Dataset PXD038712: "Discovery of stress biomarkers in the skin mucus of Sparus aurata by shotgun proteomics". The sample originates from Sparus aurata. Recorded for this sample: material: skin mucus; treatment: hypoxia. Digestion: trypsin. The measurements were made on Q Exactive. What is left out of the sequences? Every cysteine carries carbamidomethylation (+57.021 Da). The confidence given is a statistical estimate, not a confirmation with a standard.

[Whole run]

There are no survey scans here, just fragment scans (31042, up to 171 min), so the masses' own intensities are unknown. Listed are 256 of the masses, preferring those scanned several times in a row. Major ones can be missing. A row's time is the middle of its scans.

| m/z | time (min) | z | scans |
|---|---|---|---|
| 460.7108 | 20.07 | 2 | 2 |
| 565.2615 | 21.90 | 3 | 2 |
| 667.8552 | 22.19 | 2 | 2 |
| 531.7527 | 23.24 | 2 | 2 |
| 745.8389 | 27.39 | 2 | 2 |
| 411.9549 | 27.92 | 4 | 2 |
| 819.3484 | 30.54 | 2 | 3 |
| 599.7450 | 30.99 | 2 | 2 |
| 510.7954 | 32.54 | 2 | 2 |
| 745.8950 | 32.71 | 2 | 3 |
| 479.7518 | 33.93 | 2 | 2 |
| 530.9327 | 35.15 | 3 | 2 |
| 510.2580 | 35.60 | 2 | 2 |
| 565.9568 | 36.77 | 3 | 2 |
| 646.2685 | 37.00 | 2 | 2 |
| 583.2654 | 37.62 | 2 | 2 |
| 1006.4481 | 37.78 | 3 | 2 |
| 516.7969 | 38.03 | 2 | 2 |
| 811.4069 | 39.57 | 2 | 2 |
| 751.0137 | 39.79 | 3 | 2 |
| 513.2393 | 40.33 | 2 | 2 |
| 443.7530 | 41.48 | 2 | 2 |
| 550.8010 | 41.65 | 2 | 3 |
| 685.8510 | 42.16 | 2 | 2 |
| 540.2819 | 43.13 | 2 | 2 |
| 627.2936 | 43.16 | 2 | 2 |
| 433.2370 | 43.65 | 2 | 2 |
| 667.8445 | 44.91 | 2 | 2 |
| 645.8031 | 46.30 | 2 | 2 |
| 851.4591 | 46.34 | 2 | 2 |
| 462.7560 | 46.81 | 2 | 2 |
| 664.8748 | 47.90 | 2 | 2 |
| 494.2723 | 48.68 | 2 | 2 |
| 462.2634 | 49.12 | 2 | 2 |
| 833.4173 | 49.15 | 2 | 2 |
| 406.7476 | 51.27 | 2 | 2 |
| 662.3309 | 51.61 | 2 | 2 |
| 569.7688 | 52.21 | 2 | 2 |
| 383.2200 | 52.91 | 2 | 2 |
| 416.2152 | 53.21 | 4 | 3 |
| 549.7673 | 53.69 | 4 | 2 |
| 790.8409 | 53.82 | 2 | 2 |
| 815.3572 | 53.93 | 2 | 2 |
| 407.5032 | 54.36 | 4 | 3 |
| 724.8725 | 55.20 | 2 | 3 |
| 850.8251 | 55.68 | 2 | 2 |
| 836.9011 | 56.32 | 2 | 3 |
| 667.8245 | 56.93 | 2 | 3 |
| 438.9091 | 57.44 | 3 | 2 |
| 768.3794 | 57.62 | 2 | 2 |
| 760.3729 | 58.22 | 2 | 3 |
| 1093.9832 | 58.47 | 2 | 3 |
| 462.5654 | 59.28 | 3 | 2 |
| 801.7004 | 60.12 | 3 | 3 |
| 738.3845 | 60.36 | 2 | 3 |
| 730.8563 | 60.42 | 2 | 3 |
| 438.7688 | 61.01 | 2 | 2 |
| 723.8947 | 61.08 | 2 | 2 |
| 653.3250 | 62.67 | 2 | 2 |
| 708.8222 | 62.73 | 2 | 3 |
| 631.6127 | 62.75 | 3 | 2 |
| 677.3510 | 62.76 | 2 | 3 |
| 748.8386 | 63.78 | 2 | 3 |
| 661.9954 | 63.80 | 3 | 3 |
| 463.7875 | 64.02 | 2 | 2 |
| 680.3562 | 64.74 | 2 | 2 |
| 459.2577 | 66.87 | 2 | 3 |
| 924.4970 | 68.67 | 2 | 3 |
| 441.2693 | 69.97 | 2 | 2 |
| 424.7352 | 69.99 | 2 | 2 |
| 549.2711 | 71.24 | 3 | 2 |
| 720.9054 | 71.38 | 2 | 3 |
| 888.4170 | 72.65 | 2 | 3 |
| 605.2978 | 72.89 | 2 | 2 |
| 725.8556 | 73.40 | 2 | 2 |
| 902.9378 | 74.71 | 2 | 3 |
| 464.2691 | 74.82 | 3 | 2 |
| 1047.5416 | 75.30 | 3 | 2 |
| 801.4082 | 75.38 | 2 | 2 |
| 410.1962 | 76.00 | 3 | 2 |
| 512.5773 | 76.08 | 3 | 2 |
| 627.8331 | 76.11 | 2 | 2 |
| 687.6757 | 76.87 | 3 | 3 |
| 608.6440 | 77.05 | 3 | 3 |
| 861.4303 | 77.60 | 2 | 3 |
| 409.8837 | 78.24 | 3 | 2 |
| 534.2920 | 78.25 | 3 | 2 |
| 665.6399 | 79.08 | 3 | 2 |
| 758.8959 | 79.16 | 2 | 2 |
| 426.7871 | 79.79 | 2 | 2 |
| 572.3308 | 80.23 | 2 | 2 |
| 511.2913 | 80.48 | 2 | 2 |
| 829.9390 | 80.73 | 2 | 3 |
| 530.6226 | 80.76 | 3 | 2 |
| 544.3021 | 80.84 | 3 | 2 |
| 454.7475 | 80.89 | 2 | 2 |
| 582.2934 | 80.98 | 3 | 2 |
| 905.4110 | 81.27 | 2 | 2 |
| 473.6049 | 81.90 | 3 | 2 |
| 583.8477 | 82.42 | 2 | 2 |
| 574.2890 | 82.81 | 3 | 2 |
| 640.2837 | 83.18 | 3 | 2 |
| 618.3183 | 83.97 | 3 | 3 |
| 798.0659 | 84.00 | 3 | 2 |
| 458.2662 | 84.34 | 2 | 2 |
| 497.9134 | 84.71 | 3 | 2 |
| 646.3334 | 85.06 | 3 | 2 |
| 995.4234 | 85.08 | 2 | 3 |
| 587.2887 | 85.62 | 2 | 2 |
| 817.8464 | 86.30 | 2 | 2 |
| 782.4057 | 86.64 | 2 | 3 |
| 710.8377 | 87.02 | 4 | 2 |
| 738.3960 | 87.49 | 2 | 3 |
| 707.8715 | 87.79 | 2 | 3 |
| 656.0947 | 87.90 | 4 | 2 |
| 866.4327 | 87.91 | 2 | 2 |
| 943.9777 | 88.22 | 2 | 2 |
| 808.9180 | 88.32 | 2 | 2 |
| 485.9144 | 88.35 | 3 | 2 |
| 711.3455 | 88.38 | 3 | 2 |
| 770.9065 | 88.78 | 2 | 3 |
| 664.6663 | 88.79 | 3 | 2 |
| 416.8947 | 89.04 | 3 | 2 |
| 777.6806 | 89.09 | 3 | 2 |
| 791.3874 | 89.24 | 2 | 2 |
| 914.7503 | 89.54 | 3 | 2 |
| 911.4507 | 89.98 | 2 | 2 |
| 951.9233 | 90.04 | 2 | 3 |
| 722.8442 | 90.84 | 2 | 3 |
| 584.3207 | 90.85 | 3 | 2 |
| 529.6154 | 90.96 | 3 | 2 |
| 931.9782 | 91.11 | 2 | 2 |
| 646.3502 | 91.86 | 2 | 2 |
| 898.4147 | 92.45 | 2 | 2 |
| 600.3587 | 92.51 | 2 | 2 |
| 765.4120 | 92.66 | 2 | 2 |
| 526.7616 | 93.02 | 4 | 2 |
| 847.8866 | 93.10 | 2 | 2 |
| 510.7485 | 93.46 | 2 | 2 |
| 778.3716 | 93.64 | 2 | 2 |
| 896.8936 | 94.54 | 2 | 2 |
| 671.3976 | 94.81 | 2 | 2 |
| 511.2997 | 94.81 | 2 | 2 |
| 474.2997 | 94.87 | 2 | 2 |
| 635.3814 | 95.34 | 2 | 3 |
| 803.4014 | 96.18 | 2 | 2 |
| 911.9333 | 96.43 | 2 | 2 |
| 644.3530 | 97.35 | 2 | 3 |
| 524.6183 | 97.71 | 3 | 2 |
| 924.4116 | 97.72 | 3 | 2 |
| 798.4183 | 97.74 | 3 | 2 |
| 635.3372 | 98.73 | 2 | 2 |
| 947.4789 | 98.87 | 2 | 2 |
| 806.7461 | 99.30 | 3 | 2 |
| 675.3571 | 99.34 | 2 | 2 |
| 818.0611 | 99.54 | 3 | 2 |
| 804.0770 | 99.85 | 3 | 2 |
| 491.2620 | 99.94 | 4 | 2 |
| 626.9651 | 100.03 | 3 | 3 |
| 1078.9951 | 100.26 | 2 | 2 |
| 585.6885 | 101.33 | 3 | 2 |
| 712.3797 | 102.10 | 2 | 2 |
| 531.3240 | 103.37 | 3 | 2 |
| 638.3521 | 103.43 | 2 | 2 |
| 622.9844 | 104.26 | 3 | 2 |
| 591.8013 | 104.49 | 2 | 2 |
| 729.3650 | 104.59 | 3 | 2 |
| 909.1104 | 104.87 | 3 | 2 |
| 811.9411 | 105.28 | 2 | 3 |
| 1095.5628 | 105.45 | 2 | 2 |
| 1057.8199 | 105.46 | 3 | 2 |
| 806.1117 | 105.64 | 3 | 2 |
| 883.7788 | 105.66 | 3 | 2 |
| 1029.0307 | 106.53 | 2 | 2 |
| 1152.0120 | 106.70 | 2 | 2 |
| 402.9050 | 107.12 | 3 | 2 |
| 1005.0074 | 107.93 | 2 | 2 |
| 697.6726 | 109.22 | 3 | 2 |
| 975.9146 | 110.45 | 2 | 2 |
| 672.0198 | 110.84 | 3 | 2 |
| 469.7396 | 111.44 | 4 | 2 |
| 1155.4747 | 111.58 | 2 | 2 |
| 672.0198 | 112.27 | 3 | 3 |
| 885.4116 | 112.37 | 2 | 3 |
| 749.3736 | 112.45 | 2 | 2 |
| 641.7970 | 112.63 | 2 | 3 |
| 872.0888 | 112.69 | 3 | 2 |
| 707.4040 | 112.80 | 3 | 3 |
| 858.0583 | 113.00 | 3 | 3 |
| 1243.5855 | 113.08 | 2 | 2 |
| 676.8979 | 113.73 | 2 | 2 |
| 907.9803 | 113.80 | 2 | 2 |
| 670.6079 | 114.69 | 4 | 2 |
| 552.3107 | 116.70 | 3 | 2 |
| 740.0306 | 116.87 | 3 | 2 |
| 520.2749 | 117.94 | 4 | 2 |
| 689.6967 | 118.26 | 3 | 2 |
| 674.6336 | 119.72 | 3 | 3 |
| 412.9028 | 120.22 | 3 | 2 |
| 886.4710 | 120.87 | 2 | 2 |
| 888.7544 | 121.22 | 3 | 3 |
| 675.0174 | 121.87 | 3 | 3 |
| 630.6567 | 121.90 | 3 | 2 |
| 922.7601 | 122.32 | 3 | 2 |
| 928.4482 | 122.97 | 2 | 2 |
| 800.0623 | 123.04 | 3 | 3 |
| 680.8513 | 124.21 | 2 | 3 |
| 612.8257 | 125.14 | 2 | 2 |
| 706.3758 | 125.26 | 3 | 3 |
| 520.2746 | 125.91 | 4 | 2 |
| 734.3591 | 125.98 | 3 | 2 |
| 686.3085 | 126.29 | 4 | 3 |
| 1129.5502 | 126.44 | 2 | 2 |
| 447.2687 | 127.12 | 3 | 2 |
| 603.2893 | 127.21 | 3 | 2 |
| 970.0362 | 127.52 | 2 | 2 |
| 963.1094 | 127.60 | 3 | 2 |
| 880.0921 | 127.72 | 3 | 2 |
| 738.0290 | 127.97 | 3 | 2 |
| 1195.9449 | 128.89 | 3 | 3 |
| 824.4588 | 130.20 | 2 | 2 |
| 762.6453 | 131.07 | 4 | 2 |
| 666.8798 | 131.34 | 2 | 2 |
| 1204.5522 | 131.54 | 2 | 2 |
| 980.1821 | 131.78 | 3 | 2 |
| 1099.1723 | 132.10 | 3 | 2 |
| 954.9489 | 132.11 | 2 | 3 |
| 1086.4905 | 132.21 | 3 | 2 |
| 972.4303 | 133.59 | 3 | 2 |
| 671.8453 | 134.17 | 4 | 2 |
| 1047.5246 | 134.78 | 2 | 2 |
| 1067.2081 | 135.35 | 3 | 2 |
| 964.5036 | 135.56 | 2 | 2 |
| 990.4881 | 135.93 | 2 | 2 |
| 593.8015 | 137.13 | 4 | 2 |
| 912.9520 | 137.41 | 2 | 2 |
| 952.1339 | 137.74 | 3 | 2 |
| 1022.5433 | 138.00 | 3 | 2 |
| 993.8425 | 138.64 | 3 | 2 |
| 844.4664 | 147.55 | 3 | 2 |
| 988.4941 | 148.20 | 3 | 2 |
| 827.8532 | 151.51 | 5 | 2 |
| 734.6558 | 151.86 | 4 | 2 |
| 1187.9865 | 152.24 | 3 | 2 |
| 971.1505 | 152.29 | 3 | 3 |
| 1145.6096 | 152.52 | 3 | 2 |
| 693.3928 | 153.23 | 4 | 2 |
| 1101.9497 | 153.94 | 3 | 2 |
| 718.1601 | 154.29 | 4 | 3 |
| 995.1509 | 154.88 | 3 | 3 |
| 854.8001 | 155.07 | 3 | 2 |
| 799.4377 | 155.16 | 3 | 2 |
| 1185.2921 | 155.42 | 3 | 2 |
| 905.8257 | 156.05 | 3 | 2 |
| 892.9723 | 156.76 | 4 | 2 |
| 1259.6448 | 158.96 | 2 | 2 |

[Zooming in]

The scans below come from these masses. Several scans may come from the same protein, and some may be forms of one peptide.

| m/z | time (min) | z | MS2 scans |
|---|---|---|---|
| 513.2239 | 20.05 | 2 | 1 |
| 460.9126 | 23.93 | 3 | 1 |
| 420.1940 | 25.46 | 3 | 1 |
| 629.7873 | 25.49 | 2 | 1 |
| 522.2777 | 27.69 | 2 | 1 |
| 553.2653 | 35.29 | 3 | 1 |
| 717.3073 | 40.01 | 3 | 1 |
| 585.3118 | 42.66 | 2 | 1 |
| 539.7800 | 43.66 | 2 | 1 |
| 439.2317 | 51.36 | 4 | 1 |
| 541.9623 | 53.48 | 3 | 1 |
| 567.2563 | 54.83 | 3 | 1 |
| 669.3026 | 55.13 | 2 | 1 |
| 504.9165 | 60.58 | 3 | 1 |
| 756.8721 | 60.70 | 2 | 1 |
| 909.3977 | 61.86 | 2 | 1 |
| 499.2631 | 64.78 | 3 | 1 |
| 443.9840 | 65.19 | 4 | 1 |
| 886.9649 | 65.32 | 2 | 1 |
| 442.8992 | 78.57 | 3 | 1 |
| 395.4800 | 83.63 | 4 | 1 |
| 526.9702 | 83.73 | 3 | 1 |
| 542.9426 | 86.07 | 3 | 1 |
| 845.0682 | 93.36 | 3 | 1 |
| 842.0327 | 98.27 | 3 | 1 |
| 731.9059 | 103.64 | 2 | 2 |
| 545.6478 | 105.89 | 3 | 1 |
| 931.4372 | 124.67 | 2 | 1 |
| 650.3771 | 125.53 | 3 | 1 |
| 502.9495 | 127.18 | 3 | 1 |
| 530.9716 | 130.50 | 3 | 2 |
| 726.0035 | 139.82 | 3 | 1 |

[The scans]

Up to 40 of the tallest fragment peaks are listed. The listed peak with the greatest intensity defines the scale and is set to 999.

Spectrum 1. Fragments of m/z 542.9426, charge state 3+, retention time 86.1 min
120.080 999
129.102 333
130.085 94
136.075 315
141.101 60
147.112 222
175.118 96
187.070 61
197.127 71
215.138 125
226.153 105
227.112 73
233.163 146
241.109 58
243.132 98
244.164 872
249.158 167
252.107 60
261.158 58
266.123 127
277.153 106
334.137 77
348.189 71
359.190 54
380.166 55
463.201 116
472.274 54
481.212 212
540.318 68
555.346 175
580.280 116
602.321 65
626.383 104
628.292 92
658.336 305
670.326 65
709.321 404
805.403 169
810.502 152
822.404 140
Assignment: HQNTVELFGEIDPK
How sure: 0.99
From: Prostaglandin E synthase 3 (PTGES3, A0A671XR36)
What each peak is:
- 147.11: y1
- 244.16: y2
- 359.19: y3
- 472.27: y4
- 658.34: y6
- 805.40: y7
- 266.12: b2
- 380.17: b3
- 481.21: b4
- 241.11: b4^2
- 580.28: b5
- 709.32: b6
- 822.40: b7
- 129.10: y1-H2O
- 130.09: y1-NH3
- 226.15: y2-H2O
- 463.20: b4-H2O
- 187.07: int(GE)
- 215.14: int(EL-CO)
- 233.16: int(LF-CO)
- 243.13: int(EL)
- 261.16: int(LF)
- 334.14: int(FGE)
- 120.08: F immonium
Probable co-eluting peptide: YLAIAPPTIK, charge 2, m/z 543.83; its peaks: b2 277.15, b3 348.19, y5 555.35, y6 626.38, y8 810.50

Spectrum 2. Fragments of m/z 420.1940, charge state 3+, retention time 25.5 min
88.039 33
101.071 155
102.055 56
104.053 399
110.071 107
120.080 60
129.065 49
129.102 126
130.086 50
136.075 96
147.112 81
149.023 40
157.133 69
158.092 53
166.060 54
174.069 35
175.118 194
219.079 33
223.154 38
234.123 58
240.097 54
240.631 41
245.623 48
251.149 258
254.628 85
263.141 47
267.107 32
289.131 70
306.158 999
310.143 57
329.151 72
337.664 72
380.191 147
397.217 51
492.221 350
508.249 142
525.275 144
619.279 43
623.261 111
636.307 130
Assignment: LHEQQMADMR
How sure: 0.99
From: Myosin-9 (MYH9, A0A671YFK1)
What each peak is:
- 175.12: y1
- 306.16: y2
- 492.22: y4
- 623.26: y5
- 251.15: b2
- 380.19: b3
- 508.25: b4
- 254.63: b4^2
- 636.31: b5
- 158.09: y1-NH3
- 289.13: y2-NH3
- 245.62: b4-H2O^2
- 619.28: b5-NH3
- 310.14: b5-NH3^2
- 223.15: a2
- 267.11: int(HE)
- 88.04: D immonium
- 101.07: Q immonium
- 102.06: E immonium
- 104.05: M immonium
- 110.07: H immonium

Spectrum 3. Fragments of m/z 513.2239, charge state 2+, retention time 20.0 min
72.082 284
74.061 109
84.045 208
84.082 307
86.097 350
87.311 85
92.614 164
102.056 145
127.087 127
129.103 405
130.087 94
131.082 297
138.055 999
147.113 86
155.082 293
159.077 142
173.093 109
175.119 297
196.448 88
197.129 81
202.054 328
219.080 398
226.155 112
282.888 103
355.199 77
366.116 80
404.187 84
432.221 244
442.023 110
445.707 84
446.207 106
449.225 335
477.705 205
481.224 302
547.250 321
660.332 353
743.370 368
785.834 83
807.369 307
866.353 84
Assignment: AM(+15.99)M(+15.99)LDQER
How sure: 0.99
From: Ezrin b (EZR, A0A671VIE1)
What each peak is:
- 175.12: y1
- 432.22: y3
- 547.25: y4
- 660.33: y5
- 807.37: y6
- 404.19: y6^2
- 477.71: y7^2
- 219.08: b2
- 366.12: b3
- 743.37: y6-CH4SO
- 445.71: y7-CH4SO^2
- 155.08: b2-CH4SO
- 481.22: p-CH4SO^2
- 84.05: E-H2O immonium
- 86.10: L/I immonium
- 102.06: E immonium

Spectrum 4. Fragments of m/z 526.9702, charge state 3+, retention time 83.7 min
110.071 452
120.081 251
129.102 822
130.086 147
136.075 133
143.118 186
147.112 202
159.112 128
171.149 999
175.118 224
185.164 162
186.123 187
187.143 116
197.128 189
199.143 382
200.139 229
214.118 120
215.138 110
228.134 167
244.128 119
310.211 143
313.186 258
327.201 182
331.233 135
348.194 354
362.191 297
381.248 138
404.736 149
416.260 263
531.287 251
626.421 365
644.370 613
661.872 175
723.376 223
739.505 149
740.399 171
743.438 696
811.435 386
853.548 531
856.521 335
Assignment: AGKLESHLVLDQLR
How sure: 0.99
From: Myosin-9 (MYH9, A0A671YFK1)
What each peak is:
- 175.12: y1
- 416.26: y3
- 531.29: y4
- 644.37: y5
- 743.44: y6
- 856.52: y7
- 661.87: y11^2
- 723.38: b7
- 362.19: b7^2
- 120.08: b3-H2O^2
- 110.07: H immonium

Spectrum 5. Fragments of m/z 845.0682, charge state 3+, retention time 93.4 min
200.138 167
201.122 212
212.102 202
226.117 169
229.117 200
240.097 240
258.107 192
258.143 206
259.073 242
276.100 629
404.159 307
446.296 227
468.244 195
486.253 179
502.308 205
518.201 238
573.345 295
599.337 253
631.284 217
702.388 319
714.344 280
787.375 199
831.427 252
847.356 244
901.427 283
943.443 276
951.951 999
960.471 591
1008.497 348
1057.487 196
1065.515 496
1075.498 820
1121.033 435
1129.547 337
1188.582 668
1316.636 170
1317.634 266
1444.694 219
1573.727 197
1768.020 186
Assignment: M(+15.99)QQNITDLEQQLDEEEAARQK
How sure: 0.99
From: Myosin-9 (MYH9, A0A671YFK1)
What each peak is:
- 502.31: y4
- 573.35: y5
- 702.39: y6
- 831.43: y7
- 960.47: y8
- 1075.50: y9
- 1188.58: y10
- 1316.64: y11
- 1444.69: y12
- 787.38: y13^2
- 901.43: y15^2
- 951.95: y16^2
- 1008.50: y17^2
- 1065.52: y18^2
- 1129.55: y19^2
- 276.10: b2
- 404.16: b3
- 518.20: b4
- 631.28: b5
- 847.36: b7
- 258.14: y2-NH3
- 943.44: y8-NH3
- 1057.49: y9-H2O
- 714.34: y12-NH3^2
- 1121.03: y19-NH3^2
- 212.10: b2-CH4SO
- 259.07: b2-NH3
- 201.12: int(DL-CO)
- 229.12: int(DL)
- 240.10: int(EQ-H2O)
- 258.11: int(EQ)
- 1317.63: y11 isotope

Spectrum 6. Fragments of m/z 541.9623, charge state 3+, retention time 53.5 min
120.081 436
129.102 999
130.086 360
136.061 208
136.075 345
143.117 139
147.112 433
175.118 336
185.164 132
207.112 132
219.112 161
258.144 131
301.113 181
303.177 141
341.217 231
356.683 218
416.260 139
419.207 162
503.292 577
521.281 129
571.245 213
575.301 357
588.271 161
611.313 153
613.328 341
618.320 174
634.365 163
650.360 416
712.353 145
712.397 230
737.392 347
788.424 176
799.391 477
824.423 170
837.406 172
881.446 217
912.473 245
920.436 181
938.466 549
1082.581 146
Assignment: KDQGIAVLSHGELEK
How sure: 0.99
From: Myosin-9 (MYH9, A0A671YFK1)
What each peak is:
- 147.11: y1
- 575.30: y5
- 712.35: y6
- 356.68: y6^2
- 799.39: y7
- 912.47: y8
- 1082.58: y10
- 613.33: b6
- 712.40: b7
- 618.32: b12^2
- 129.10: y1-H2O
- 130.09: y1-NH3
- 258.14: y2-H2O
- 301.11: int(DQG)
- 341.22: int(GIAV)

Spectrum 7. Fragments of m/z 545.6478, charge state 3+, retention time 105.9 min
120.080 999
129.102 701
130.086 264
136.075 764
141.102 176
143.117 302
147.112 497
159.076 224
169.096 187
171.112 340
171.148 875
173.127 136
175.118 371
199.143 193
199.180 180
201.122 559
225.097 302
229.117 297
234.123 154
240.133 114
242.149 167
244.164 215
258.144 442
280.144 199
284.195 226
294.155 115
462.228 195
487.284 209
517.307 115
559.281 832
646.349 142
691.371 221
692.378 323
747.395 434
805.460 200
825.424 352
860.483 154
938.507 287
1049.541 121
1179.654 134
Assignment: VVSAVLQLGNMTFKK
How sure: 0.90
From: Myosin-9 (MYH9, A0A671YFK1)
What each peak is:
- 147.11: y1
- 825.42: y7
- 938.51: y8
- 1179.65: y10
- 199.14: b2
- 129.10: y1-H2O
- 130.09: y1-NH3
- 1049.54: y9-NH3
- 171.15: a2
- 240.13: int(VSA-H2O)
- 258.14: int(VSA)
- 284.20: int(AVL)
- 120.08: F immonium

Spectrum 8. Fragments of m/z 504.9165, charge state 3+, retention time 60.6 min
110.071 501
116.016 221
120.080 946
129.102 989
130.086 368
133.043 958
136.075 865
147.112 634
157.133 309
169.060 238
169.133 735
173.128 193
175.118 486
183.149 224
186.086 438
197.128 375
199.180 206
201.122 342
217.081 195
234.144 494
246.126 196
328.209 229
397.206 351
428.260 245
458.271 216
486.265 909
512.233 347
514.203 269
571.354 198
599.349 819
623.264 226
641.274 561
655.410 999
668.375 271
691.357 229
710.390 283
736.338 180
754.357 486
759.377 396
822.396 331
Assignment: LRSELCLEDYSK
How sure: 0.99
From: Myosin-9 (MYH9, A0A671YFK1)
What each peak is:
- 147.11: y1
- 234.14: y2
- 397.21: y3
- 512.23: y4
- 641.27: y5
- 754.36: y6
- 486.27: b4
- 599.35: b5
- 759.38: b6
- 129.10: y1-H2O
- 130.09: y1-NH3
- 623.26: y5-H2O
- 458.27: a4
- 571.35: a5
- 133.04: C(cam) immonium
- 136.08: Y immonium

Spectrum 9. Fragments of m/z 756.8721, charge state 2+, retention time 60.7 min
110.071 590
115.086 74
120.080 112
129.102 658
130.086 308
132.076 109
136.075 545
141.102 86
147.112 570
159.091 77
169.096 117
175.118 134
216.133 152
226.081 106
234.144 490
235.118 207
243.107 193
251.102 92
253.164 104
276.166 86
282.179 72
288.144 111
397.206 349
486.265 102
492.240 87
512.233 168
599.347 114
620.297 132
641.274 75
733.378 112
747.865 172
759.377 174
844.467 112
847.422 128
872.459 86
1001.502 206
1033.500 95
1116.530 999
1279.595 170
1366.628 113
The same neutral mass as scan 8, in a different charge state and at about the same time. Recurring here: scan 8's b4, b5, b6, y1, y2, y3, y4 and y5.
Assignment: LRSELCLEDYSK
How sure: 0.99
From: Myosin-9 (MYH9, A0A671YFK1)
What each peak is:
- 147.11: y1
- 234.14: y2
- 397.21: y3
- 512.23: y4
- 641.27: y5
- 486.27: b4
- 599.35: b5
- 759.38: b6
- 872.46: b7
- 1001.50: b8
- 1116.53: b9
- 1279.60: b10
- 1366.63: b11
- 129.10: y1-H2O
- 130.09: y1-NH3
- 216.13: y2-H2O
- 253.16: b2-NH3
- 844.47: a7
- 747.87: p-H2O^2
- 251.10: int(YS)
- 136.08: Y immonium
Probable co-eluting peptide: HPALTKPENEDWNLQSETR, charge 3, m/z 755.70; its peaks: y1 175.12, b2 235.12, y2 276.17, y4 492.24, y5 620.30, y6 733.38, y7 847.42, y8 1033.50

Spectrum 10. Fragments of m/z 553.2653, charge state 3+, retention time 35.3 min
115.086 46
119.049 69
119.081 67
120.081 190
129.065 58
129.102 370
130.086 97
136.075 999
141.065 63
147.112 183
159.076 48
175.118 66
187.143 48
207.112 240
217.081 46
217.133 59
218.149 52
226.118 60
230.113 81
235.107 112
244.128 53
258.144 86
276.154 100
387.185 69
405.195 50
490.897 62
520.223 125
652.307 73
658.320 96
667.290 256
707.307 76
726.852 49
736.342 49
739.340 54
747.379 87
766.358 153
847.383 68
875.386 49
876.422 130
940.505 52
Assignment: unassigned

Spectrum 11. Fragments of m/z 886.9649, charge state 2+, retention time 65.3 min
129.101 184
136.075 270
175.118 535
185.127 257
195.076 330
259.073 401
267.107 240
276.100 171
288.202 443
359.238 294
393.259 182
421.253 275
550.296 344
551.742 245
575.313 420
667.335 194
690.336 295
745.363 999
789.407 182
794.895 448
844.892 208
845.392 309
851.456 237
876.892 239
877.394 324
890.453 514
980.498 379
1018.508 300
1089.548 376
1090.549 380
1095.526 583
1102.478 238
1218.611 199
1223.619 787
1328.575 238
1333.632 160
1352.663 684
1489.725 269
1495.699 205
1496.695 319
Assignment: ALVHEKDEAIYSEIR
How sure: 0.99
From: Proteasome activator subunit 2 (PSME2, A0A671YD76)
What each peak is:
- 175.12: y1
- 288.20: y2
- 667.34: y5
- 851.46: y7
- 980.50: y8
- 1095.53: y9
- 1223.62: y10
- 1352.66: y11
- 1489.73: y12
- 745.36: y12^2
- 794.90: y13^2
- 185.13: b2
- 421.25: b4
- 550.30: b5
- 1089.55: b10-NH3
- 393.26: a4
- 267.11: int(HE)
- 136.08: Y immonium
- 1090.55: b10-NH3 isotope
Probable co-eluting peptide: QM(+15.99)YDQAQTVDTDALR, charge 2, m/z 885.90; its peaks: b2 276.10, y3 359.24, y5 575.31, y6 690.34, y7 789.41, y8 890.45, y9 1018.51, y13 1495.70

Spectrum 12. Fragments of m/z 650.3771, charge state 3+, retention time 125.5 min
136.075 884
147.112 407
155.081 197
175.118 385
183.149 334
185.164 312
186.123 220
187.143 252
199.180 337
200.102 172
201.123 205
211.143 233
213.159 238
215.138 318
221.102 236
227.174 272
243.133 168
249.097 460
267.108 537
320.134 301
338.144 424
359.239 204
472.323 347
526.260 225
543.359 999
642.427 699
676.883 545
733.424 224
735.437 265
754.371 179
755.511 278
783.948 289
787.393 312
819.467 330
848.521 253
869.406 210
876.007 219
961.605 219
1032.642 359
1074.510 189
Assignment: GKLPIVNNNDELVAIIAR
How sure: 0.90
From: Inosine-5'-monophosphate dehydrogenase (IMPDH, A0A671VQF1)
What each peak is:
- 175.12: y1
- 359.24: y3
- 472.32: y4
- 543.36: y5
- 642.43: y6
- 755.51: y7
- 186.12: b2
- 819.47: b8-NH3

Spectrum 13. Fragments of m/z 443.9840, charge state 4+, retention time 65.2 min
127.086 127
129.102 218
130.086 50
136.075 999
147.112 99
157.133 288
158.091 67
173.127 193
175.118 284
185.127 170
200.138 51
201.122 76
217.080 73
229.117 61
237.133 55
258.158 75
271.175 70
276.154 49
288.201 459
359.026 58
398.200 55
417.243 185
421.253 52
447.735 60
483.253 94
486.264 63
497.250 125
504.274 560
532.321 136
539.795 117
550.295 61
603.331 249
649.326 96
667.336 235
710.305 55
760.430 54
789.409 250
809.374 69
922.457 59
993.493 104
Same neutral mass as scan 11, in a different charge state and at about the same time. The peaks in common include that scan's b2, b4, b5, y1, y2 and y5.
Assignment: ALVHEKDEAIYSEIR
How sure: 0.99
From: Proteasome activator subunit 2 (PSME2, A0A671YD76)
What each peak is:
- 175.12: y1
- 288.20: y2
- 417.24: y3
- 504.27: y4
- 667.34: y5
- 185.13: b2
- 421.25: b4
- 550.30: b5
- 922.46: b8
- 993.49: b9
- 497.25: b9^2
- 158.09: y1-NH3
- 271.18: y2-NH3
- 486.26: y4-H2O
- 649.33: y5-H2O
- 157.13: a2
- 217.08: int(SE)
- 237.13: int(VH)
- 136.08: Y immonium

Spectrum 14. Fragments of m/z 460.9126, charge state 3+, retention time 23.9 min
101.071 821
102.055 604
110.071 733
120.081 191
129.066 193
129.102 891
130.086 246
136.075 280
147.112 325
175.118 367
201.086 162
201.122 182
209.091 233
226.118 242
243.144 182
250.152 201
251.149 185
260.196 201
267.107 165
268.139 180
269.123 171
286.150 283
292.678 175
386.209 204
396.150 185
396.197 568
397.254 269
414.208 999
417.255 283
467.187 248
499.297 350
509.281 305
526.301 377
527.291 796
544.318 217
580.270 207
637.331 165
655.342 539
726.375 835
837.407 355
Assignment: ERQLQAEEHLK
How sure: 0.99
From: Myosin-9 (MYH9, A0A671YFK1)
What each peak is:
- 147.11: y1
- 260.20: y2
- 397.25: y3
- 526.30: y4
- 286.15: b2
- 414.21: b3
- 527.29: b4
- 129.10: y1-H2O
- 130.09: y1-NH3
- 268.14: b2-H2O
- 269.12: b2-NH3
- 396.20: b3-H2O
- 509.28: b4-H2O
- 102.06: a1
- 386.21: a3
- 499.30: a4
- 201.09: int(AE)
- 251.15: int(HL)
- 267.11: int(EH)
- 396.15: int(EEH)
- 467.19: int(AEEH)
- 101.07: Q immonium
- 110.07: H immonium

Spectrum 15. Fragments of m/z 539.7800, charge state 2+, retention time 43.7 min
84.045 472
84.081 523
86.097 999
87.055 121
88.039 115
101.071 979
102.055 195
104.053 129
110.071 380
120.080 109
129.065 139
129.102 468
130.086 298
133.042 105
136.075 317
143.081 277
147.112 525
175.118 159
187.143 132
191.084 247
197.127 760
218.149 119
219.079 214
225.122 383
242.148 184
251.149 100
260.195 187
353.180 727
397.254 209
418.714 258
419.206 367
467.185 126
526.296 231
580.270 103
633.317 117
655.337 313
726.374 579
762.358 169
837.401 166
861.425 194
Relative to scan 14, the neutral mass is about 302.17 Da lighter. The peaks in common include that scan's y1, y2, y3 and y4. Shifted by that mass: scan 14's b4 to 225.12 (b2 here).
Assignment: (-17.03)-QLQAEEHLK
How sure: 0.99
From: Myosin-9 (MYH9, A0A671YFK1)
What each peak is:
- 147.11: y1
- 260.20: y2
- 397.25: y3
- 526.30: y4
- 655.34: y5
- 726.37: y6
- 225.12: b2
- 353.18: b3
- 129.10: y1-H2O
- 130.09: y1-NH3
- 837.40: y7-NH3
- 418.71: y7-H2O^2
- 419.21: y7-NH3^2
- 84.05: a1
- 197.13: a2
- 242.15: int(LQ)
- 251.15: int(HL)
- 467.19: int(AEEH)
- 84.08: K-NH3 immonium
- 86.10: L/I immonium
- 101.07: Q immonium
- 102.06: E immonium
- 110.07: H immonium

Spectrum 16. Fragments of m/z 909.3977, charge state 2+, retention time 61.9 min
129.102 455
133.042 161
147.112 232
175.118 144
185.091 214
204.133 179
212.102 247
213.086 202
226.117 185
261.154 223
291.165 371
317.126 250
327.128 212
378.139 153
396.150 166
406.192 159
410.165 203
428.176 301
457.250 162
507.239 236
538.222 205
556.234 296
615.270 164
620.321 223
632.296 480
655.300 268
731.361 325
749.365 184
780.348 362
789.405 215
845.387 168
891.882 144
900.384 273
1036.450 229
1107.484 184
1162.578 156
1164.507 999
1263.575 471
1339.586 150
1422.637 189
Assignment: EEHGDECLVELTDSGK
How sure: 0.99
From: Myosin-9 (MYH9, A0A671YFK1)
What each peak is:
- 147.11: y1
- 204.13: y2
- 291.17: y3
- 406.19: y4
- 507.24: y5
- 620.32: y6
- 749.37: y7
- 1422.64: y13
- 780.35: y14^2
- 396.15: b3
- 129.10: y1-H2O
- 378.14: b3-H2O
- 900.38: p-H2O^2
- 133.04: C(cam) immonium

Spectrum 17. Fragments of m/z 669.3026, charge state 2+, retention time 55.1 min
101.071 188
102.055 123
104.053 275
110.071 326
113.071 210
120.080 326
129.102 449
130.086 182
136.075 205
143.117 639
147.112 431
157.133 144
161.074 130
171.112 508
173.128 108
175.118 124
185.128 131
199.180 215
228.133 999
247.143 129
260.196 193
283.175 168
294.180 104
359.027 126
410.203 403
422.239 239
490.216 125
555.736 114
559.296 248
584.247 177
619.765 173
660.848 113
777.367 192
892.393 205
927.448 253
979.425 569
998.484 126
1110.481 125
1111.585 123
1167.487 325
Assignment: VAGMSDSMHGAFK
How sure: 0.99
From: Myosin-9 (MYH9, A0A671YFK1)
What each peak is:
- 147.11: y1
- 294.18: y2
- 422.24: y4
- 559.30: y5
- 777.37: y7
- 892.39: y8
- 979.43: y9
- 490.22: y9^2
- 555.74: y10^2
- 1167.49: y11
- 584.25: y11^2
- 619.77: y12^2
- 171.11: b2
- 228.13: b3
- 129.10: y1-H2O
- 130.09: y1-NH3
- 143.12: a2
- 104.05: M immonium
- 110.07: H immonium
- 120.08: F immonium

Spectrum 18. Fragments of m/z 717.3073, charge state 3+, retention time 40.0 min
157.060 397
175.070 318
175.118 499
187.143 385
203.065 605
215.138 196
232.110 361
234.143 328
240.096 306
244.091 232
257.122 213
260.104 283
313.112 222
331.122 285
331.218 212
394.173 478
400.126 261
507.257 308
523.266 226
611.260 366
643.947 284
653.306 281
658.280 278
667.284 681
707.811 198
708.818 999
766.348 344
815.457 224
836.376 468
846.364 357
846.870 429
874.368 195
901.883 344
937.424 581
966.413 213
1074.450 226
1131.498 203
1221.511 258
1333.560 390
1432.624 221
Assignment: SDQQCVVSDGHTAEELCSK
How sure: 0.99
From: Inosine-5'-monophosphate dehydrogenase (IMPDH, A0A671VQF1)
What each peak is:
- 234.14: y2
- 394.17: y3
- 507.26: y4
- 836.38: y7
- 937.42: y8
- 1131.50: y10
- 1333.56: y12
- 667.28: y12^2
- 1432.62: y13
- 766.35: y14^2
- 846.36: y15^2
- 203.07: b2
- 331.12: b3
- 658.28: y12-H2O^2
- 707.81: y13-H2O^2
- 901.88: y16-NH3^2
- 313.11: b3-H2O
- 175.07: a2
- 232.11: int(CV-CO)
- 244.09: int(DQ)
- 257.12: int(QQ)
- 260.10: int(CV)
- 846.87: y15^2 isotope

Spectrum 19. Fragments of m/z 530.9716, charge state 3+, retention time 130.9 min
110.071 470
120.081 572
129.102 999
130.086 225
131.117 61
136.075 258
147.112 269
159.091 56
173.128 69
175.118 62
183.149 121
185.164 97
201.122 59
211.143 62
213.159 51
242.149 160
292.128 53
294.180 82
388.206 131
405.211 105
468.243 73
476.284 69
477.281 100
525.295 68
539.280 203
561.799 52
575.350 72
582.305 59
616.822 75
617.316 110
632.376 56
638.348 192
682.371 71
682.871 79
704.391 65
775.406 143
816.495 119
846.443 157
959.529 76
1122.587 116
Assignment: KVIQYLAHVASSFK
How sure: 0.99
From: Myosin-9 (MYH9, A0A671YFK1)
What each peak is:
- 147.11: y1
- 294.18: y2
- 468.24: y4
- 539.28: y5
- 638.35: y6
- 775.41: y7
- 388.21: y7^2
- 846.44: y8
- 959.53: y9
- 1122.59: y10
- 561.80: y10^2
- 682.37: y12^2
- 632.38: b5
- 816.50: b7
- 477.28: b8^2
- 129.10: y1-H2O
- 130.09: y1-NH3
- 616.82: y11-H2O^2
- 617.32: y11-NH3^2
- 211.14: b2-NH3
- 525.30: p-NH3^3
- 185.16: int(VI-CO)
- 213.16: int(VI)
- 242.15: int(IQ)
- 292.13: int(QY)
- 405.21: int(IQY)
- 110.07: H immonium
- 120.08: F immonium
- 136.08: Y immonium
- 682.87: y12^2 isotope

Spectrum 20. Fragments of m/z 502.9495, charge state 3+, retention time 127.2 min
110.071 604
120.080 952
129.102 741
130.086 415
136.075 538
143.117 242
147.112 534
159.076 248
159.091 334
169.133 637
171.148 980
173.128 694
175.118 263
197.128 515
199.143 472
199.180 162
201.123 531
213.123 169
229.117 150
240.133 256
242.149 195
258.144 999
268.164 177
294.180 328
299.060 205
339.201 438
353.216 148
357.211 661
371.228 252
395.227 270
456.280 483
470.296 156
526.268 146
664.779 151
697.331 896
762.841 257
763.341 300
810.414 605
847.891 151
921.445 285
Compared with scan 7, this peptide measures about 128.09 Da lighter. Shared peaks include scan 7's b2 and y1. Moved by the same mass: that scan's y7 to 697.33 (y6 here), y8 to 810.41 (y7 here).
Assignment: VVSAVLQLGNMTFK
How sure: 0.99
From: Myosin-9 (MYH9, A0A671YFK1)
What each peak is:
- 147.11: y1
- 294.18: y2
- 395.23: y3
- 526.27: y4
- 697.33: y6
- 810.41: y7
- 199.14: b2
- 357.21: b4
- 456.28: b5
- 129.10: y1-H2O
- 130.09: y1-NH3
- 921.45: y8-NH3
- 268.16: b3-H2O
- 339.20: b4-H2O
- 171.15: a2
- 159.08: int(SA)
- 240.13: int(VSA-H2O)
- 242.15: int(LQ)
- 258.14: int(VSA)
- 371.23: int(SAVL)
- 120.08: F immonium

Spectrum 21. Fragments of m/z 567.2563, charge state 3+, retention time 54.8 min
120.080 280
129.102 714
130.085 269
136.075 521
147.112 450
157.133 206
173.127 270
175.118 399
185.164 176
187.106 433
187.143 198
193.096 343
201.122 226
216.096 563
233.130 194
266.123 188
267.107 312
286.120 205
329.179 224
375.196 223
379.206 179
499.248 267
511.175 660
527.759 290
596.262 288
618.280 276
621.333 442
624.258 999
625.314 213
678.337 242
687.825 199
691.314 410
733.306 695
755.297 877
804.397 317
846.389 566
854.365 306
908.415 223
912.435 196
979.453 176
Assignment: HEEDIMVLDDQNNK
How sure: 0.99
From: Myosin-9 (MYH9, A0A671YFK1)
What each peak is:
- 147.11: y1
- 375.20: y3
- 618.28: y5
- 733.31: y6
- 846.39: y7
- 267.11: b2
- 511.18: b4
- 624.26: b5
- 755.30: b6
- 854.37: b7
- 129.10: y1-H2O
- 130.09: y1-NH3
- 596.26: a5
Probable co-eluting peptide: HQIIEVAGDDNFGRK, charge 3, m/z 566.96; its peaks: b2 266.12, b3 379.21, b5 621.33, y8 908.42, y9 979.45

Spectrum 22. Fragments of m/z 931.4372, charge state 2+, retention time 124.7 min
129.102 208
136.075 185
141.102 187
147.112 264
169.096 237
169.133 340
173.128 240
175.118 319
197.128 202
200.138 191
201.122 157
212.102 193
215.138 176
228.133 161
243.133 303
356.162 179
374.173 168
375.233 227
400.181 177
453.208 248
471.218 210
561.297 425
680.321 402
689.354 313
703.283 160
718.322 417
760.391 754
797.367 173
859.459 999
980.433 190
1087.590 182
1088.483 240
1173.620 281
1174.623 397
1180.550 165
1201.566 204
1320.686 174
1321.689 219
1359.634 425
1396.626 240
Assignment: ELMMRLYQYEEQTK
How sure: 0.75
From: Ezrin b (EZR, A0A671VIE1), if the peptide is right
What each peak is:
- 147.11: y1
- 797.37: y6
- 1088.48: y8
- 1201.57: y9
- 243.13: b2
- 374.17: b3
- 129.10: y1-H2O
- 356.16: b3-H2O
- 215.14: a2
- 136.08: Y immonium
Probable co-eluting peptide: AASTSAPAPASTSSGDLFSNIVAQGETVR, charge 3, m/z 931.46; its peaks: y1 175.12, y3 375.23, y5 561.30, y6 689.35, y7 760.39, y8 859.46, y11 1173.62, y12 1320.69

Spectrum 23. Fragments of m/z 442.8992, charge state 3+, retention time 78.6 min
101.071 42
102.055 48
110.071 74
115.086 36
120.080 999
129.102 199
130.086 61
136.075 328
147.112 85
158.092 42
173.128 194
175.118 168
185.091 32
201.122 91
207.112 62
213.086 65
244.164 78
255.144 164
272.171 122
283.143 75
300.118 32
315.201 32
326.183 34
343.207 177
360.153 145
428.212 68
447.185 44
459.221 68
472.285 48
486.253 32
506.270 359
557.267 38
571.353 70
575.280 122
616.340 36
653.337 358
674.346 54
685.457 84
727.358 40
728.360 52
Assignment: KSPDFVFYAPR
How sure: 0.99
From: Ezrin b (EZR, A0A671VIE1)
What each peak is:
- 175.12: y1
- 272.17: y2
- 343.21: y3
- 506.27: y4
- 653.34: y5
- 428.21: b4
- 575.28: b5
- 674.35: b6
- 158.09: y1-NH3
- 255.14: y2-NH3
- 326.18: y3-NH3
- 557.27: b5-H2O
- 185.09: int(SP)
- 213.09: int(PD)
- 300.12: int(SPD)
- 360.15: int(PDF)
- 447.19: int(SPDF)
- 459.22: int(PDFV)
- 120.08: F immonium
- 136.08: Y immonium

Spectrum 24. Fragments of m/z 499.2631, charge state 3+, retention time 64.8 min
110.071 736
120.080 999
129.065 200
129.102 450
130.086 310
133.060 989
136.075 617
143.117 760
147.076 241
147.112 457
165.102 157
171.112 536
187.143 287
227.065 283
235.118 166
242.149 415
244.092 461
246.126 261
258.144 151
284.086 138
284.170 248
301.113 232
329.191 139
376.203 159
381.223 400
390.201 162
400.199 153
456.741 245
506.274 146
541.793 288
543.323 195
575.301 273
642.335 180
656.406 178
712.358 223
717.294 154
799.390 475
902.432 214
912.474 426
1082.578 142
Compared with scan 6, the neutral mass is about 128.10 Da lighter. The peaks in common include scan 6's y1, y5, y6, y7, y8 and y10.
Assignment: DQGIAVLSHGELEK
How sure: 0.99
From: Myosin-9 (MYH9, A0A671YFK1)
What each peak is:
- 147.11: y1
- 575.30: y5
- 712.36: y6
- 799.39: y7
- 400.20: y7^2
- 912.47: y8
- 456.74: y8^2
- 506.27: y9^2
- 1082.58: y10
- 541.79: y10^2
- 244.09: b2
- 301.11: b3
- 129.10: y1-H2O
- 130.09: y1-NH3
- 258.14: y2-H2O
- 227.07: b2-NH3
- 284.09: b3-NH3
- 242.15: int(GIA)
- 110.07: H immonium

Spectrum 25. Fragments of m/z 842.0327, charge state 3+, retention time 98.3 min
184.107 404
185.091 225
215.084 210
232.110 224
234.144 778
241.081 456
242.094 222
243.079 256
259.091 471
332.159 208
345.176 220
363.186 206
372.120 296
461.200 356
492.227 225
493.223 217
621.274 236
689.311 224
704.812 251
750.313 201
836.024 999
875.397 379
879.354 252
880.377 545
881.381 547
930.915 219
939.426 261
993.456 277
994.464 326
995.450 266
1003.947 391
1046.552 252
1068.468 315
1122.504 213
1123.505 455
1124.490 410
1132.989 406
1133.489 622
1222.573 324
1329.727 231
Assignment: QMEEEQNNLREMLEEEEESK
How sure: 0.99
From: Myosin-9 (MYH9, A0A671YFK1)
What each peak is:
- 234.14: y2
- 363.19: y3
- 492.23: y4
- 621.27: y5
- 750.31: y6
- 879.35: y7
- 704.81: y11^2
- 875.40: y14^2
- 939.43: y15^2
- 1003.95: y16^2
- 1068.47: y17^2
- 1132.99: y18^2
- 345.18: y3-H2O
- 930.92: y15-NH3^2
- 242.09: b2-H2O
- 243.08: b2-NH3
- 372.12: b3-NH3
- 232.11: a2
- 836.02: p-H2O^3
- 241.08: int(EE-H2O)
- 259.09: int(EE)
- 1133.49: y18^2 isotope

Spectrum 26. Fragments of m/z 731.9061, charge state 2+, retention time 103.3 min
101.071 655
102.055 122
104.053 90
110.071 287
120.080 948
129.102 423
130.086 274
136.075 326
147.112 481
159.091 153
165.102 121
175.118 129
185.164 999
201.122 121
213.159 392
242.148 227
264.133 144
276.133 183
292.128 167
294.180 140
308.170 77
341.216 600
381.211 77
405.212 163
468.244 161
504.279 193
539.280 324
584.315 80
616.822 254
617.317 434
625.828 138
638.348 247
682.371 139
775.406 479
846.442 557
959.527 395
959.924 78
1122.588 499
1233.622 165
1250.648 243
Relative to scan 19, this peptide measures about 128.10 Da lighter. Recurring here: scan 19's y4, y5, y6, y7, y8, y9, y10 and y12^2. Moved by the same mass: scan 19's b5 to 504.28 (b4 here).
Assignment: VIQYLAHVASSFK
How sure: 0.99
From: Myosin-9 (MYH9, A0A671YFK1)
What each peak is:
- 147.11: y1
- 294.18: y2
- 381.21: y3
- 468.24: y4
- 539.28: y5
- 638.35: y6
- 775.41: y7
- 846.44: y8
- 959.53: y9
- 1122.59: y10
- 1250.65: y11
- 625.83: y11^2
- 682.37: y12^2
- 213.16: b2
- 341.22: b3
- 504.28: b4
- 129.10: y1-H2O
- 130.09: y1-NH3
- 1233.62: y11-NH3
- 616.82: y11-H2O^2
- 617.32: y11-NH3^2
- 185.16: a2
- 242.15: int(IQ)
- 264.13: int(QY-CO)
- 292.13: int(QY)
- 308.17: int(AHV)
- 405.21: int(IQY)
- 101.07: Q immonium
- 110.07: H immonium
- 120.08: F immonium
- 136.08: Y immonium

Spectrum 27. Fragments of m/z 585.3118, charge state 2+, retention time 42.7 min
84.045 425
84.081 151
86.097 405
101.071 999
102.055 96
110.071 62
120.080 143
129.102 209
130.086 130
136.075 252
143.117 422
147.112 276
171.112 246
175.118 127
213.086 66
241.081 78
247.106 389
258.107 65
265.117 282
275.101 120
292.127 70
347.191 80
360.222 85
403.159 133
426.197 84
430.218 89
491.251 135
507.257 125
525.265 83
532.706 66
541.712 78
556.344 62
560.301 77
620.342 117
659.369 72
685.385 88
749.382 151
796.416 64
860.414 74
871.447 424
Assignment: GLQPDVNVAEK
How sure: 0.99
From: Torsin (LOC115592268, A0A671WC14)
What each peak is:
- 147.11: y1
- 347.19: y3
- 560.30: y5
- 659.37: y6
- 871.45: y8
- 171.11: b2
- 129.10: y1-H2O
- 130.09: y1-NH3
- 491.25: y9-H2O^2
- 143.12: a2
- 426.20: int(PDVN)
- 525.27: int(PDVNV)
- 84.05: E-H2O immonium
- 84.08: K-NH3 immonium
- 86.10: L/I immonium
- 101.07: Q immonium
- 102.06: E immonium
Probable co-eluting peptide: EYQELM(+15.99)NVK, charge 2, m/z 585.28; its peaks: y3 360.22, y4 507.26, y5 620.34, y6 749.38

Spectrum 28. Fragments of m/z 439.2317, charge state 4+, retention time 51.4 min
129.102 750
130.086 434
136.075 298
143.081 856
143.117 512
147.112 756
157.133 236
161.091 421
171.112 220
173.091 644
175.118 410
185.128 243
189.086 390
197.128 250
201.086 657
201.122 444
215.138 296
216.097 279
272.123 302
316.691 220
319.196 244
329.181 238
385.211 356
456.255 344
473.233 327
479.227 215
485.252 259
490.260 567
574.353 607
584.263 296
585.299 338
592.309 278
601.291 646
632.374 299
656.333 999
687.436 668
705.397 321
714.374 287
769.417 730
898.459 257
Assignment: KSQEQLAAELAEHTAK
How sure: 0.99
From: Ezrin b (EZR, A0A671VIE1)
What each peak is:
- 147.11: y1
- 319.20: y3
- 456.26: y4
- 585.30: y5
- 656.33: y6
- 769.42: y7
- 385.21: y7^2
- 898.46: y8
- 485.25: y9^2
- 473.23: b4
- 601.29: b5
- 714.37: b6
- 129.10: y1-H2O
- 130.09: y1-NH3
- 201.12: y2-NH3
- 584.26: b5-NH3
- 272.12: int(AAE)

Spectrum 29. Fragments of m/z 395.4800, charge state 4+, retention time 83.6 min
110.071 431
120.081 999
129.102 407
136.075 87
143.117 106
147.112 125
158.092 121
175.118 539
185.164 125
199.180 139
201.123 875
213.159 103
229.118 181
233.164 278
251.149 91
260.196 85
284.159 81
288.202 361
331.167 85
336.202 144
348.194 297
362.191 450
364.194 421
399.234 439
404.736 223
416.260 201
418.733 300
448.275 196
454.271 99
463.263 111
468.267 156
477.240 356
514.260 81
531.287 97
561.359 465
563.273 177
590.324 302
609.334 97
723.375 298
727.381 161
The same neutral mass as scan 4, at another charge and at about the same time. The peaks in common include scan 4's b7, b7^2, y1, y3 and y4.
Assignment: AGKLESHLVLDQLR
How sure: 0.99
From: Myosin-9 (MYH9, A0A671YFK1)
What each peak is:
- 175.12: y1
- 288.20: y2
- 416.26: y3
- 531.29: y4
- 723.38: b7
- 362.19: b7^2
- 418.73: b8^2
- 468.27: b9^2
- 158.09: y1-NH3
- 399.23: y3-NH3
- 514.26: y4-NH3
- 120.08: b3-H2O^2
- 185.16: int(LV-CO)
- 201.12: int(LD-CO)
- 213.16: int(LV)
- 229.12: int(LD)
- 251.15: int(HL)
- 110.07: H immonium

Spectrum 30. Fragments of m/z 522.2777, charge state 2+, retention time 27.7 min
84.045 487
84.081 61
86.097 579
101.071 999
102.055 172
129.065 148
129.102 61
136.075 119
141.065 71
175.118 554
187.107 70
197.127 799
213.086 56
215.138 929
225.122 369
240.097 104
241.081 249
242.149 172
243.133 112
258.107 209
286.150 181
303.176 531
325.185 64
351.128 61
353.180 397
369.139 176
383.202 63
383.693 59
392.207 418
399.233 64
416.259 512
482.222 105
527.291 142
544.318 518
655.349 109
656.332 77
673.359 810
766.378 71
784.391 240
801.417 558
Assignment: ELQEQLQR
How sure: 0.99
From: Ezrin b (EZR, A0A671VIE1)
What each peak is:
- 175.12: y1
- 303.18: y2
- 416.26: y3
- 544.32: y4
- 673.36: y5
- 801.42: y6
- 243.13: b2
- 286.15: y2-NH3
- 399.23: y3-NH3
- 527.29: y4-NH3
- 655.35: y5-H2O
- 656.33: y5-NH3
- 784.39: y6-NH3
- 392.21: y6-H2O^2
- 225.12: b2-H2O
- 353.18: b3-H2O
- 482.22: b4-H2O
- 102.06: a1
- 215.14: a2
- 240.10: int(QE-H2O)
- 242.15: int(LQ)
- 258.11: int(QE)
- 84.05: E-H2O immonium
- 86.10: L/I immonium
- 101.07: Q immonium

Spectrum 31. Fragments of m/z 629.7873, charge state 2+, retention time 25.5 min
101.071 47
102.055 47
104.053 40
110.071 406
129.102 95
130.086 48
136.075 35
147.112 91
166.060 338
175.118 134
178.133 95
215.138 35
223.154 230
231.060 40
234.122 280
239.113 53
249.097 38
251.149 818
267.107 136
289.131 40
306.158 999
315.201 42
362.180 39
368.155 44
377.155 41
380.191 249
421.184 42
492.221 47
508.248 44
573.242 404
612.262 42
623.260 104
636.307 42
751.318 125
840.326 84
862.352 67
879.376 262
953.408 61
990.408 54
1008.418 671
Same neutral mass as scan 2, in a different charge state and at about the same time. Recurring here: that scan's b2, b3, b4, b5, y1, y2, y4 and y5.
Assignment: LHEQQMADMR
How sure: 0.99
From: Myosin-9 (MYH9, A0A671YFK1)
What each peak is:
- 175.12: y1
- 306.16: y2
- 421.18: y3
- 492.22: y4
- 623.26: y5
- 751.32: y6
- 879.38: y7
- 1008.42: y8
- 573.24: y9^2
- 251.15: b2
- 380.19: b3
- 508.25: b4
- 636.31: b5
- 953.41: b8
- 289.13: y2-NH3
- 862.35: y7-NH3
- 990.41: y8-H2O
- 362.18: b3-H2O
- 223.15: a2
- 239.11: int(HE-CO)
- 249.10: int(HE-H2O)
- 267.11: int(HE)
- 101.07: Q immonium
- 102.06: E immonium
- 104.05: M immonium
- 110.07: H immonium

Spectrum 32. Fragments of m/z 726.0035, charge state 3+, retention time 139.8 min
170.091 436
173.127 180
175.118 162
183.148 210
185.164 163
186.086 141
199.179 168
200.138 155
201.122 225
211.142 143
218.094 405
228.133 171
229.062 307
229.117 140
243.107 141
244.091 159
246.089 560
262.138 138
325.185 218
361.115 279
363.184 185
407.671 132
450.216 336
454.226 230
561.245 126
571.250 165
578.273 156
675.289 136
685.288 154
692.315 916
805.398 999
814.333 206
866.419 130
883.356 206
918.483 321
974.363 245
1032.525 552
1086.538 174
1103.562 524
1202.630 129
Assignment: NMDPLNECVANLLNQSTDK
How sure: 0.99
From: Myosin-9 (MYH9, A0A671YFK1)
What each peak is:
- 262.14: y2
- 363.18: y3
- 450.22: y4
- 578.27: y5
- 692.32: y6
- 805.40: y7
- 918.48: y8
- 1032.53: y9
- 1103.56: y10
- 1202.63: y11
- 246.09: b2
- 361.12: b3
- 571.25: b5
- 685.29: b6
- 814.33: b7
- 974.36: b8
- 561.25: y5-NH3
- 675.29: y6-NH3
- 1086.54: y10-NH3
- 229.06: b2-NH3
- 218.09: a2
- 183.15: int(PL-CO)
- 186.09: int(AN)
- 200.14: int(LN-CO)
- 211.14: int(PL)
- 228.13: int(LN)
- 243.11: int(NQ)
- 244.09: int(NE)
- 325.19: int(PLN)
- 454.23: int(PLNE)

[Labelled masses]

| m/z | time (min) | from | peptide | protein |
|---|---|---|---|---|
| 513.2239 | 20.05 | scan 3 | AM(+15.99)M(+15.99)LDQER | EZR |
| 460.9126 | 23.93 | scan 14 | ERQLQAEEHLK | MYH9 |
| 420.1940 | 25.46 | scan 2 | LHEQQMADMR | MYH9 |
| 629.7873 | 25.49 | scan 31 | LHEQQMADMR | MYH9 |
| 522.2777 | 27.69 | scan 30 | ELQEQLQR | EZR |
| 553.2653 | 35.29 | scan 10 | not assigned | - |
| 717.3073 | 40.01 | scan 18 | SDQQCVVSDGHTAEELCSK | IMPDH |
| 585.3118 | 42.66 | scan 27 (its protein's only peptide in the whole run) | GLQPDVNVAEK | Torsin (A0A671WC14) (rests on one peptide) |
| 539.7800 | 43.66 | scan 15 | (-17.03)-QLQAEEHLK | MYH9 |
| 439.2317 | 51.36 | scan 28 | KSQEQLAAELAEHTAK | EZR |
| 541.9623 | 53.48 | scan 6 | KDQGIAVLSHGELEK | MYH9 |
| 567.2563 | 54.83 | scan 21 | HEEDIMVLDDQNNK | MYH9 |
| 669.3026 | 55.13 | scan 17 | VAGMSDSMHGAFK | MYH9 |
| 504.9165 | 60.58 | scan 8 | LRSELCLEDYSK | MYH9 |
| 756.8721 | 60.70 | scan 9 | LRSELCLEDYSK | MYH9 |
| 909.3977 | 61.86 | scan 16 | EEHGDECLVELTDSGK | MYH9 |
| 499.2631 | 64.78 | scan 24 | DQGIAVLSHGELEK | MYH9 |
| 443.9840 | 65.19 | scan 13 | ALVHEKDEAIYSEIR | PSME2 |
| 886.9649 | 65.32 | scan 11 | ALVHEKDEAIYSEIR | PSME2 |
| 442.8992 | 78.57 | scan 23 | KSPDFVFYAPR | EZR |
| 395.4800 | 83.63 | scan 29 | AGKLESHLVLDQLR | MYH9 |
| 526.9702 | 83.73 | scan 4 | AGKLESHLVLDQLR | MYH9 |
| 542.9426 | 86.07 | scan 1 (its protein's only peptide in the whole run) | HQNTVELFGEIDPK | PTGES3 (rests on one peptide) |
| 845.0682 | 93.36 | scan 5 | M(+15.99)QQNITDLEQQLDEEEAARQK | MYH9 |
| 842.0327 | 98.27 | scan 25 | QMEEEQNNLREMLEEEEESK | MYH9 |
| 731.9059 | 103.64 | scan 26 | VIQYLAHVASSFK | MYH9 |
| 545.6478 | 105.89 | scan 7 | VVSAVLQLGNMTFKK | MYH9 |
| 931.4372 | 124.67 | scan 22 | ELMMRLYQYEEQTK (uncertain) | EZR, if the peptide is right |
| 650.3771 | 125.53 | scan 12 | GKLPIVNNNDELVAIIAR | IMPDH |
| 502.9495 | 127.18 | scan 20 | VVSAVLQLGNMTFK | MYH9 |
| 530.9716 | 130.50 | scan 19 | KVIQYLAHVASSFK | MYH9 |
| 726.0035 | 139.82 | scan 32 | NMDPLNECVANLLNQSTDK | MYH9 |

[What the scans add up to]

- Scans 2, 4, 5, 6, 7, 8, 9, 14, 15, 16, 17, 19, 20, 21, 24, 25, 26, 29, 31 and 32: 17 peptides of Myosin-9 (MYH9, A0A671YFK1). These scans cover residues 46-61, 184-197, 200-214, 293-304, 347-361, 593-611, 629-641, 684-697, 863-873, 945-965, 980-993, 1186-1195 and 1337-1356 of its 1960 residues.
- Scans 3, 23, 28 and 30: 4 peptides of Ezrin b (EZR, A0A671VIE1). These scans cover residues 336-346, 437-452 and 485-500 of its 658 residues. Scan 22 may belong here too.
- Scans 12 and 18: 2 peptides of Inosine-5'-monophosphate dehydrogenase (IMPDH, A0A671VQF1). These scans cover residues 106-124 and 305-322 of its 612 residues.